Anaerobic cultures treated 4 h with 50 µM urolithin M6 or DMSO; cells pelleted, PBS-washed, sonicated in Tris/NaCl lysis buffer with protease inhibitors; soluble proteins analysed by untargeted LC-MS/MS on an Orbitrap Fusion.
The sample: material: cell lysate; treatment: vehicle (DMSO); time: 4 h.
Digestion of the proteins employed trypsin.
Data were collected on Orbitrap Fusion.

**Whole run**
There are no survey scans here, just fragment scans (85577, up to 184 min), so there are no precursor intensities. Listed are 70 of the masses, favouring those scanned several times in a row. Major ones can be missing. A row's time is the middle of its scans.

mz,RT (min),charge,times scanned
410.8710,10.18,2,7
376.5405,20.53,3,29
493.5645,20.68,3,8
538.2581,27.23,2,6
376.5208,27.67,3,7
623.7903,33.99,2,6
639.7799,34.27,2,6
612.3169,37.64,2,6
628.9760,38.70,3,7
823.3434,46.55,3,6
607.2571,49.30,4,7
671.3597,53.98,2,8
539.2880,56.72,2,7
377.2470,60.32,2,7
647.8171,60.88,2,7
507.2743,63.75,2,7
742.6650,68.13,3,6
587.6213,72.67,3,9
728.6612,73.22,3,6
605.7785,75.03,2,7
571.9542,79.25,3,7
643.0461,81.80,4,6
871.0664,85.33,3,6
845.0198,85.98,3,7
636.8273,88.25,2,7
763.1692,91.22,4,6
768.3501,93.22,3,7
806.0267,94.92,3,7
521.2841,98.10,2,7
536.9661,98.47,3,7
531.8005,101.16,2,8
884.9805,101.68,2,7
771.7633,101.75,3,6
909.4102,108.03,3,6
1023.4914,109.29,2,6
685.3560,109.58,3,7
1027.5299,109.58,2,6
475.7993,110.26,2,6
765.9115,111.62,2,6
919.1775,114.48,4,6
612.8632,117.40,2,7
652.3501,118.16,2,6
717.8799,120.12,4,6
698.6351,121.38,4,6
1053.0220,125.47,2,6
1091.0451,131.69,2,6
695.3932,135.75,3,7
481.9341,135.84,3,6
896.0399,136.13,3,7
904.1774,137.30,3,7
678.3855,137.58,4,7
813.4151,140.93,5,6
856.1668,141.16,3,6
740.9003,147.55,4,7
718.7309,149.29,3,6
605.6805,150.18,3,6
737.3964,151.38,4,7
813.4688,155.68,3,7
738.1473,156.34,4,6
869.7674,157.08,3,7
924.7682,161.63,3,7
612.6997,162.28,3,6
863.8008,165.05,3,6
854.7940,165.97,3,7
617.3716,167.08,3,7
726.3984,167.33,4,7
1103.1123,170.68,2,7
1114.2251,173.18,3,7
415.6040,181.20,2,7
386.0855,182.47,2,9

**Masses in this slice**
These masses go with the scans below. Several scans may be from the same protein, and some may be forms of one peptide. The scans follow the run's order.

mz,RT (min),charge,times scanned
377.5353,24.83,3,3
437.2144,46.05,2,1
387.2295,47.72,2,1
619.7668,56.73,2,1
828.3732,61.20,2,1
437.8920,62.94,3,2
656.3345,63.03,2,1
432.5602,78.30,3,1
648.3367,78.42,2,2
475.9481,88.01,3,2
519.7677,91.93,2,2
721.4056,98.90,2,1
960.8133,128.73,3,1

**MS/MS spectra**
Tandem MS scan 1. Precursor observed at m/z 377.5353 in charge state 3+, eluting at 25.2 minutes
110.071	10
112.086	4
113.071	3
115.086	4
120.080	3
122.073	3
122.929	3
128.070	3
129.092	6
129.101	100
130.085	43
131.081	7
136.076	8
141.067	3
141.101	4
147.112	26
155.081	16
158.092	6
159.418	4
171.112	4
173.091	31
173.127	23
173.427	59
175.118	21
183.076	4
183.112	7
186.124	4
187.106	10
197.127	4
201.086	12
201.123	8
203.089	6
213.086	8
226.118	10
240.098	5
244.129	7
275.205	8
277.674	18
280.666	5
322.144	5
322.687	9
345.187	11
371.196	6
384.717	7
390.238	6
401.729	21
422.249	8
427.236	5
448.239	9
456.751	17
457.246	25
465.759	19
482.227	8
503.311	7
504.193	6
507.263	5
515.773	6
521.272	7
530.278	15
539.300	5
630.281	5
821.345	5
Match: AEQLEQTRR (0.95)
Source protein: Oxidoreductase, short chain dehydrogenase/reductase family protein (CLOSTASPAR_00938, C0CVD5, [Clostridium] asparagiforme)
What each peak is: 175.118 [y1], 280.666 [y4(2+)], 345.187 [y5(2+)], 401.729 [y6(2+)], 465.759 [y7(2+)], 530.278 [y8(2+)], 201.086 [b2], 158.092 [y1-NH3], 456.751 [y7-H2O(2+)], 457.246 [y7-NH3(2+)], 521.272 [y8-H2O(2+)], 183.076 [b2-H2O], 173.091 [a2], 112.086 [imm(R-NH3)]

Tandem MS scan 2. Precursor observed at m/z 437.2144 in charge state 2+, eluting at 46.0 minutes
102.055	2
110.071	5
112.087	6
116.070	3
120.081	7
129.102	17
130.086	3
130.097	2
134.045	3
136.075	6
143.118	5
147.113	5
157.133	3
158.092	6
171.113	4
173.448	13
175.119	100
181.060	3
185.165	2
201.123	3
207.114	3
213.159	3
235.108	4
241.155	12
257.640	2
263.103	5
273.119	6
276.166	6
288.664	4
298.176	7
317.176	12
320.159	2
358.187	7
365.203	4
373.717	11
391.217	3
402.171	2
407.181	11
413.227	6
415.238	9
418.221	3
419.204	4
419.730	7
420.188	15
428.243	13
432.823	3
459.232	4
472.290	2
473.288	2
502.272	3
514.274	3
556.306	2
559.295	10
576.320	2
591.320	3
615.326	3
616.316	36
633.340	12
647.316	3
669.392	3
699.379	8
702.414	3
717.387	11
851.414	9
Match: (-17.03)-QFTTHTR (0.80)
Source protein: TPM domain-containing protein (CLOSTASPAR_06387, C0DAT2, [Clostridium] asparagiforme), if the peptide is right
What each peak is: 175.119 [y1], 276.166 [y2], 413.227 [y3], 514.274 [y4], 257.640 [y4(2+)], 615.326 [y5], 158.092 [y1-NH3], 110.071 [imm(H)], 112.087 [imm(R-NH3)], 120.081 [imm(F)]

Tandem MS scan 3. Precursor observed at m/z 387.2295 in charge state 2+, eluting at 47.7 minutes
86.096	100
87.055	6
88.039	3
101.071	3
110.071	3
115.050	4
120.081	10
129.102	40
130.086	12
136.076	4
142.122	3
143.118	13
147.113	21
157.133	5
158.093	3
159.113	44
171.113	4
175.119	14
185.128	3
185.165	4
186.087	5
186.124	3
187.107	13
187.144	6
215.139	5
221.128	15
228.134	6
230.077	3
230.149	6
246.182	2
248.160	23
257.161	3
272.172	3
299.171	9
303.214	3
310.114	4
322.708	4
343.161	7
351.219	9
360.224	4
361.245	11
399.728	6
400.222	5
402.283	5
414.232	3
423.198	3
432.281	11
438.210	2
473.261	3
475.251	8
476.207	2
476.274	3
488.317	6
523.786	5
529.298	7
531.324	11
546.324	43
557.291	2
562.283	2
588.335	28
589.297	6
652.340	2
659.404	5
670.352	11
Match: GGINALTK (0.95)
Source protein: Oxidoreductase, short chain dehydrogenase/reductase family protein (CLOSTASPAR_00938, C0CVD5, [Clostridium] asparagiforme)
What each peak is: 147.113 [y1], 248.160 [y2], 361.245 [y3], 432.281 [y4], 546.324 [y5], 659.404 [y6], 115.050 [b2], 228.134 [b3], 129.102 [y1-H2O], 130.086 [y1-NH3], 230.149 [y2-H2O], 529.298 [y5-NH3], 87.055 [a2], 143.118 [int. GI-CO], 157.133 [int. AL-CO], 158.093 [int. NA-CO], 171.113 [int. GI], 185.128 [int. AL], 186.087 [int. NA], 187.144 [int. LT-CO], 215.139 [int. LT], 299.171 [int. INA], 400.222 [int. NALT], 86.096 [imm(L/I)]

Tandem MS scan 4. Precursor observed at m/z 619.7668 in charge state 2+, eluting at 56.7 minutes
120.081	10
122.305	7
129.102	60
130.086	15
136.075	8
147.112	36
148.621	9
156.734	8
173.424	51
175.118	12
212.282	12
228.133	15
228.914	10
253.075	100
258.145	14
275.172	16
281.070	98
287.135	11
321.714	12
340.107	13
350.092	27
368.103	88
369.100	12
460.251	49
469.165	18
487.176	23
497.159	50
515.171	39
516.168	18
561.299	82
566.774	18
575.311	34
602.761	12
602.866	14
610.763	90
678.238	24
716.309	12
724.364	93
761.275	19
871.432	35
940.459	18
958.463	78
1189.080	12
Match: no peptide assigned

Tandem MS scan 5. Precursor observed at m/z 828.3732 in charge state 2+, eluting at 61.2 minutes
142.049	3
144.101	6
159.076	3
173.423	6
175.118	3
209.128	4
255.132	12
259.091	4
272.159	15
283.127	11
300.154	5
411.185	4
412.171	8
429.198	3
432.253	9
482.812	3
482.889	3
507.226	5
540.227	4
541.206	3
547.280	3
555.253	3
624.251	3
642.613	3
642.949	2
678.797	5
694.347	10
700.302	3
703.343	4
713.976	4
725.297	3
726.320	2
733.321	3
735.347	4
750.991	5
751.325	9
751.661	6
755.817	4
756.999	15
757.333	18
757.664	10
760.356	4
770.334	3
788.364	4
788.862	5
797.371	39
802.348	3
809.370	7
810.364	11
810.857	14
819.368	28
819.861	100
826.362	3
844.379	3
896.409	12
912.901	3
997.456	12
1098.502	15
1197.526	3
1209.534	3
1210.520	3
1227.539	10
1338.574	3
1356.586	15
Match: not identified

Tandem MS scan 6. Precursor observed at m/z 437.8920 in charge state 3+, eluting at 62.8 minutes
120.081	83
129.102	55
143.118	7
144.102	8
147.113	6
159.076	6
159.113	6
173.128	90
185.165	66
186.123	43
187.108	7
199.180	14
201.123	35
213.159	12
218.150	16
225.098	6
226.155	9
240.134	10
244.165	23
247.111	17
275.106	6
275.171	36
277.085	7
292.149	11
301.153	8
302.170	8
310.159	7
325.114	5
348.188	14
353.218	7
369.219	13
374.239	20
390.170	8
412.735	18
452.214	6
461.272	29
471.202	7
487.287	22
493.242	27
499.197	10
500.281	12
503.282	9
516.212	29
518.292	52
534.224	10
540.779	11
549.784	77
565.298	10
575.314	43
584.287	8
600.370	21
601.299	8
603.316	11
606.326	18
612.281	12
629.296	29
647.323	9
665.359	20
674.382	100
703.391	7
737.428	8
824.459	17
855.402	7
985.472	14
Match: EKM(+15.99)ELFGSVGKA (0.99)
Source protein: Class II fructose-1,6-bisphosphate aldolase (fba, A0A3E2VSQ5, Enterocloster citroniae)
What each peak is: 218.150 [y2], 275.171 [y3], 374.239 [y4], 461.272 [y5], 518.292 [y6], 665.359 [y7], 534.224 [b4], 201.123 [y2-NH3], 500.281 [y6-H2O], 240.134 [b2-H2O], 516.212 [b4-H2O], 629.296 [b5-H2O], 301.153 [int. GSVG], 390.170 [int. M(+15.99)EL], 120.081 [imm(F)]

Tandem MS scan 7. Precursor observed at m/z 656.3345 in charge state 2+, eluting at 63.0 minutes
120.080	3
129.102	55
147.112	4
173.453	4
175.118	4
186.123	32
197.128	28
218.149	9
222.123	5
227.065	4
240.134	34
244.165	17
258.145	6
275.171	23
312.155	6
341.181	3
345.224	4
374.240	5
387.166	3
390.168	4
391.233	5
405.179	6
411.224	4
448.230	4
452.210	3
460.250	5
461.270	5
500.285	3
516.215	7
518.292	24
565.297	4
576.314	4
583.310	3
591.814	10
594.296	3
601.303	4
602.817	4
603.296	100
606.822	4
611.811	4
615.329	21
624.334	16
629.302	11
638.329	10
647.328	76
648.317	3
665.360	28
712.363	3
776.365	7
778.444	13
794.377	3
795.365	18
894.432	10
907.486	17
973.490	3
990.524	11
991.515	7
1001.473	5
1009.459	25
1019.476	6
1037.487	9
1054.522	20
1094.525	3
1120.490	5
The same neutral mass as scan 6, at another charge and at about the same time. The peaks in common include scan 6's y2, y3, y4, y5, y6 and y7.
Match: EKM(+15.99)ELFGSVGKA (0.99)
Source protein: Class II fructose-1,6-bisphosphate aldolase (fba, A0A3E2VSQ5, Enterocloster citroniae)
What each peak is: 218.149 [y2], 275.171 [y3], 374.240 [y4], 461.270 [y5], 518.292 [y6], 665.360 [y7], 778.444 [y8], 907.486 [y9], 1054.522 [y10], 591.814 [y11(2+)], 258.145 [b2], 405.179 [b3], 794.377 [b6], 1037.487 [b9], 1094.525 [b10], 611.811 [b11(2+)], 500.285 [y6-H2O], 990.524 [y10-CH4SO], 240.134 [b2-H2O], 341.181 [b3-CH4SO], 387.166 [b3-H2O], 516.215 [b4-H2O], 583.310 [b5-CH4SO], 629.302 [b5-H2O], 776.365 [b6-H2O], 1019.476 [b9-H2O], 603.296 [b11-NH3(2+)], 624.334 [precursor-CH4SO(2+)], 647.328 [precursor-H2O(2+)], 186.123 [int. GK], 390.168 [int. M(+15.99)EL], 120.080 [imm(F)]

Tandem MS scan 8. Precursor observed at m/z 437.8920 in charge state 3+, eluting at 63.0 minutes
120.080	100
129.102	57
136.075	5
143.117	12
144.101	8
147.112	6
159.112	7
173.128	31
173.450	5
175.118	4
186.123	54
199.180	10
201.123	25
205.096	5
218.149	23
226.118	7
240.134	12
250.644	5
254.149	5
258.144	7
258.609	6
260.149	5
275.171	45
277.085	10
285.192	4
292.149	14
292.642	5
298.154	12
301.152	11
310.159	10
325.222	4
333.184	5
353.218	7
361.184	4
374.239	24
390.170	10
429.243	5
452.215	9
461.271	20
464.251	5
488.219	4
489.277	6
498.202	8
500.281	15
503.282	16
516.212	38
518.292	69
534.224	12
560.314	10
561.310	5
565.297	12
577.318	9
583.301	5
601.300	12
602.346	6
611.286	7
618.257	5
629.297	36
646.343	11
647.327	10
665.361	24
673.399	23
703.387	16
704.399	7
Same precursor as scan 6 and at about the same time. Recurring here: that scan's b4, y2, y3, y4, y5, y6 and y7.
Match: EKM(+15.99)ELFGSVGKA (0.99)
Source protein: Class II fructose-1,6-bisphosphate aldolase (fba, A0A3E2VSQ5, Enterocloster citroniae)
What each peak is: 218.149 [y2], 275.171 [y3], 374.239 [y4], 461.271 [y5], 518.292 [y6], 665.361 [y7], 333.184 [y7(2+)], 258.144 [b2], 534.224 [b4], 201.123 [y2-NH3], 500.281 [y6-H2O], 250.644 [y6-H2O(2+)], 583.301 [y11-NH3(2+)], 240.134 [b2-H2O], 516.212 [b4-H2O], 258.609 [b4-H2O(2+)], 629.297 [b5-H2O], 186.123 [int. GK], 205.096 [int. FG], 277.085 [int. M(+15.99)E], 285.192 [int. VGK], 301.152 [int. GSVG], 390.170 [int. M(+15.99)EL], 120.080 [imm(F)]

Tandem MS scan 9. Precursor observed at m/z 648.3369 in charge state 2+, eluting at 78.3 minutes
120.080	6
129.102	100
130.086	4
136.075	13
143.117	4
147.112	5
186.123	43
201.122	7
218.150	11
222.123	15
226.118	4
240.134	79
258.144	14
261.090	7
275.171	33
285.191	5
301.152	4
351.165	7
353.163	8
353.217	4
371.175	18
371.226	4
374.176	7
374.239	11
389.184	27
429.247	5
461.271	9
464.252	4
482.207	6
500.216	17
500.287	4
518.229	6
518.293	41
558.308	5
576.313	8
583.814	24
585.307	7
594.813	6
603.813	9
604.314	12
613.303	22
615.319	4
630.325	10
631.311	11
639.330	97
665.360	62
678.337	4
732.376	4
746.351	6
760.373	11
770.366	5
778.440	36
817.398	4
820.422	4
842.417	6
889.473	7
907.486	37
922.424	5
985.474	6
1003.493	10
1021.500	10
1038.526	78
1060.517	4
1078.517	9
Compared with scan 6, this peptide measures about 15.99 Da lighter. The peaks in common include that scan's y2, y3, y4, y5, y6 and y7. Shifted by that mass: that scan's b4 to 518.229.
Match: EKMELFGSVGKA (0.99)
Source protein: Class II fructose-1,6-bisphosphate aldolase (fba, A0A3E2VSQ5, Enterocloster citroniae)
What each peak is: 218.150 [y2], 275.171 [y3], 374.239 [y4], 461.271 [y5], 518.293 [y6], 665.360 [y7], 778.440 [y8], 907.486 [y9], 1038.526 [y10], 583.814 [y11(2+)], 258.144 [b2], 389.184 [b3], 518.229 [b4], 631.311 [b5], 922.424 [b8], 1021.500 [b9], 1078.517 [b10], 603.813 [b11(2+)], 201.122 [y2-NH3], 500.287 [y6-H2O], 889.473 [y9-H2O], 240.134 [b2-H2O], 371.175 [b3-H2O], 500.216 [b4-H2O], 613.303 [b5-H2O], 760.373 [b6-H2O], 1003.493 [b9-H2O], 1060.517 [b10-H2O], 639.330 [precursor-H2O(2+)], 186.123 [int. GK], 261.090 [int. ME], 285.191 [int. VGK], 301.152 [int. GSVG], 374.176 [int. MEL], 120.080 [imm(F)], 604.314 [b11(2+) isotope]

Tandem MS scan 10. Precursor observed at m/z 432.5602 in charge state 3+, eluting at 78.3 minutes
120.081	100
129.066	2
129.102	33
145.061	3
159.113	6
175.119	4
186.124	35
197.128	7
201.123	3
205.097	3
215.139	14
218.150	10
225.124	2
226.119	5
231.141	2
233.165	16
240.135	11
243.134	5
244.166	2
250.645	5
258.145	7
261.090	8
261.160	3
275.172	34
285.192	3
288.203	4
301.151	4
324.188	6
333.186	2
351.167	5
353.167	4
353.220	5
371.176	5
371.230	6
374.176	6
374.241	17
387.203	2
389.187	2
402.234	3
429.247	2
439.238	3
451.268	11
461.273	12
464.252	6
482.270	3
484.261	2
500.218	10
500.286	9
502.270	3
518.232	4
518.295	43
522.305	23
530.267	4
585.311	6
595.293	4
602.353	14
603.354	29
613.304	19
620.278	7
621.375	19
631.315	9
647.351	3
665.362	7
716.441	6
Same neutral mass as scan 9, in a different charge state and at about the same time. Shared peaks include that scan's b4, b5, y2, y3, y4, y5, y6 and y7.
Match: EKMELFGSVGKA (0.99)
Source protein: Class II fructose-1,6-bisphosphate aldolase (fba, A0A3E2VSQ5, Enterocloster citroniae)
What each peak is: 218.150 [y2], 275.172 [y3], 374.241 [y4], 461.273 [y5], 231.141 [y5(2+)], 518.295 [y6], 665.362 [y7], 333.186 [y7(2+)], 258.145 [b2], 389.187 [b3], 518.232 [b4], 631.315 [b5], 201.123 [y2-NH3], 500.286 [y6-H2O], 250.645 [y6-H2O(2+)], 647.351 [y7-H2O], 240.135 [b2-H2O], 371.176 [b3-H2O], 500.218 [b4-H2O], 613.304 [b5-H2O], 145.061 [int. GS], 186.124 [int. GK], 205.097 [int. FG], 215.139 [int. EL-CO], 225.124 [int. EL-H2O], 233.165 [int. LF-CO], 243.134 [int. EL], 261.090 [int. ME], 261.160 [int. LF], 285.192 [int. VGK], 301.151 [int. GSVG], 374.176 [int. MEL], 502.270 [int. KMEL], 120.081 [imm(F)]

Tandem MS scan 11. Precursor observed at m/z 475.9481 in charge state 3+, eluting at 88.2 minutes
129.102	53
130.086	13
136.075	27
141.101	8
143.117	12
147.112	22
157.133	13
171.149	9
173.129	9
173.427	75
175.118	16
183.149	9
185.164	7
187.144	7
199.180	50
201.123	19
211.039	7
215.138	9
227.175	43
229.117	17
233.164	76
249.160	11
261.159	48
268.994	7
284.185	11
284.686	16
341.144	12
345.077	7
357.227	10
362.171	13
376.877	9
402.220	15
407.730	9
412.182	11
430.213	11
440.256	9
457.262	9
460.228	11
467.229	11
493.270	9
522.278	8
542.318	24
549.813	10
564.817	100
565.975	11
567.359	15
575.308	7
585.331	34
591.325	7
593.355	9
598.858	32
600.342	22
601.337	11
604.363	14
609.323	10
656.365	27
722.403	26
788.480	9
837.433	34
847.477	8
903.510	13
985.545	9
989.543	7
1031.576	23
Match: LLAPGADAIK(+58.01)ATVK (0.70)
Source protein: Class II fructose-1,6-bisphosphate aldolase (fba, A0A3E2VSQ5, Enterocloster citroniae), if the peptide is right
What each peak is: 147.112 [y1], 604.363 [y5], 788.480 [y7], 903.510 [y8], 1031.576 [y10], 564.817 [y11(2+)], 376.877 [y11(3+)], 600.342 [y12(2+)], 227.175 [b2], 129.102 [y1-H2O], 130.086 [y1-NH3], 201.123 [y4-NH3(2+)], 591.325 [y12-H2O(2+)], 199.180 [a2], 341.144 [int. PGAD], 412.182 [int. PGADA]

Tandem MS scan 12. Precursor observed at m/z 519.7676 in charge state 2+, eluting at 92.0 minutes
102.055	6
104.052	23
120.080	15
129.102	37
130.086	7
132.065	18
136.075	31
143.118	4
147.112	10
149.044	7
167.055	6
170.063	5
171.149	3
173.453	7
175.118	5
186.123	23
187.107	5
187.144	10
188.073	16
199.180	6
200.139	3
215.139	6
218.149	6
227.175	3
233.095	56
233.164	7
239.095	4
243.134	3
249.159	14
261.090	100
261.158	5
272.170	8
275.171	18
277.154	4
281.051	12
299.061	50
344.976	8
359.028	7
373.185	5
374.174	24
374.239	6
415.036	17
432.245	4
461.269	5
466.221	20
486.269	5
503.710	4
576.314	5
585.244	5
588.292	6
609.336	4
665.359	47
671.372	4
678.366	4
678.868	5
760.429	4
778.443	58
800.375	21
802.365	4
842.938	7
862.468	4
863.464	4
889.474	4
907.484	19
Relative to scan 10, the neutral mass is about 257.14 Da lighter. Shared peaks include that scan's y2, y3, y4, y5 and y7. Moved by the same mass: scan 10's b4 to 261.090 (b2 here), b5 to 374.174 (b3 here).
Match: MELFGSVGKA (0.99)
Source protein: Class II fructose-1,6-bisphosphate aldolase (fba, A0A3E2VSQ5, Enterocloster citroniae)
What each peak is: 218.149 [y2], 275.171 [y3], 374.239 [y4], 461.269 [y5], 665.359 [y7], 778.443 [y8], 907.484 [y9], 261.090 [b2], 374.174 [b3], 200.139 [y2-H2O], 760.429 [y8-H2O], 889.474 [y9-H2O], 233.095 [a2], 186.123 [int. GK], 187.107 [int. SV], 215.139 [int. EL-CO], 233.164 [int. LF-CO], 243.134 [int. EL], 261.158 [int. LF], 102.055 [imm(E)], 104.052 [imm(M)], 120.080 [imm(F)]

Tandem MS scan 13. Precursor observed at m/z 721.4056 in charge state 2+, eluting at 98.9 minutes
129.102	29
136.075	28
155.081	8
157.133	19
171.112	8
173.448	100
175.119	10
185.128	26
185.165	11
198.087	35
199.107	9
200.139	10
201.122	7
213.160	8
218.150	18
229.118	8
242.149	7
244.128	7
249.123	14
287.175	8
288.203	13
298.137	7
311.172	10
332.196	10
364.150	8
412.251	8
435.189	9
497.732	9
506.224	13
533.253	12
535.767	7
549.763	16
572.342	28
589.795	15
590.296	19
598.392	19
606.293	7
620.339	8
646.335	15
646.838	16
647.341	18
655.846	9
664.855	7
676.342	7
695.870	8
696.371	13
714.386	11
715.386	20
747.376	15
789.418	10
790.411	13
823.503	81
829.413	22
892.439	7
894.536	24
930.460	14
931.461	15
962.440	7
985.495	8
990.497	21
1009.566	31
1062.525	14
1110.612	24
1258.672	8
Match: IAFTDAPQGPLIAK (0.99)
Source protein: Pyrimidine reductase (ABID13_002167, A0AA41FDP9, Enterocloster citroniae)
What each peak is: 218.150 [y2], 598.392 [y6], 823.503 [y8], 412.251 [y8(2+)], 894.536 [y9], 1009.566 [y10], 1110.612 [y11], 664.855 [y13(2+)], 185.128 [b2], 332.196 [b3], 129.102 [y1-H2O], 200.139 [y2-H2O], 201.122 [y2-NH3], 620.339 [y12-H2O(2+)], 157.133 [a2], 364.150 [int. FTD], 435.189 [int. AFTD]

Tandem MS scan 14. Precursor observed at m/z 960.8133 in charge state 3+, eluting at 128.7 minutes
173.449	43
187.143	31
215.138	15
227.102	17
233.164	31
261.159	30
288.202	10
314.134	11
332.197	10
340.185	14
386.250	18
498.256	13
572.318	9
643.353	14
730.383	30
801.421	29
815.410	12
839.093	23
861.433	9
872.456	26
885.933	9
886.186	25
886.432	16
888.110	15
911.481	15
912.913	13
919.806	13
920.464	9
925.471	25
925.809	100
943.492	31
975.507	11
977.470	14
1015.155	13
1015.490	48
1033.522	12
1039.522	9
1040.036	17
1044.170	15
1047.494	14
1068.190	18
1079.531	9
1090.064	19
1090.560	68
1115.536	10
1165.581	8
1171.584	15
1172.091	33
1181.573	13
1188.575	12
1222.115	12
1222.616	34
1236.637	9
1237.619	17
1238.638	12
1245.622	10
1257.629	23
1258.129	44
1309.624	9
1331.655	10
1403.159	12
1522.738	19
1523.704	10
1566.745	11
Match: no reliable match

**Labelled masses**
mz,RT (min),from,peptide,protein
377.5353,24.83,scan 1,AEQLEQTRR,"Oxidoreductase, short chain dehydrogenase/reductase family protein (C0CVD5)"
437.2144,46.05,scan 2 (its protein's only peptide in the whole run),(-17.03)-QFTTHTR (uncertain),"TPM domain-containing protein (C0DAT2), if the peptide is right (rests on one peptide)"
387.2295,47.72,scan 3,GGINALTK,"Oxidoreductase, short chain dehydrogenase/reductase family protein (C0CVD5)"
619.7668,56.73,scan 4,not assigned,-
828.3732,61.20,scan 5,not assigned,-
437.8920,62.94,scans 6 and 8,EKM(+15.99)ELFGSVGKA,fba
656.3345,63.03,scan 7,EKM(+15.99)ELFGSVGKA,fba
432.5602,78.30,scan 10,EKMELFGSVGKA,fba
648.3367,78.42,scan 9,EKMELFGSVGKA,fba
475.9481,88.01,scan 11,LLAPGADAIK(+58.01)ATVK (uncertain),"fba, if the peptide is right"
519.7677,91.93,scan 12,MELFGSVGKA,fba
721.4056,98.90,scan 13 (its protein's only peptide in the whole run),IAFTDAPQGPLIAK,Pyrimidine reductase (A0AA41FDP9) (rests on one peptide)
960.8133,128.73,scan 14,not assigned,-

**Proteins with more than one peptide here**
- Scans 1 and 3: 2 peptides of Oxidoreductase, short chain dehydrogenase/reductase family protein (CLOSTASPAR_00938, C0CVD5, [Clostridium] asparagiforme). These scans cover residues 97-105 and 217-224 of its 302 residues.
- Scans 6, 7, 8, 9, 10 and 12: 2 peptides of Class II fructose-1,6-bisphosphate aldolase (fba, A0A3E2VSQ5, Enterocloster citroniae). These scans cover residues 276-287 of its 287 residues. Scan 11 may belong here too.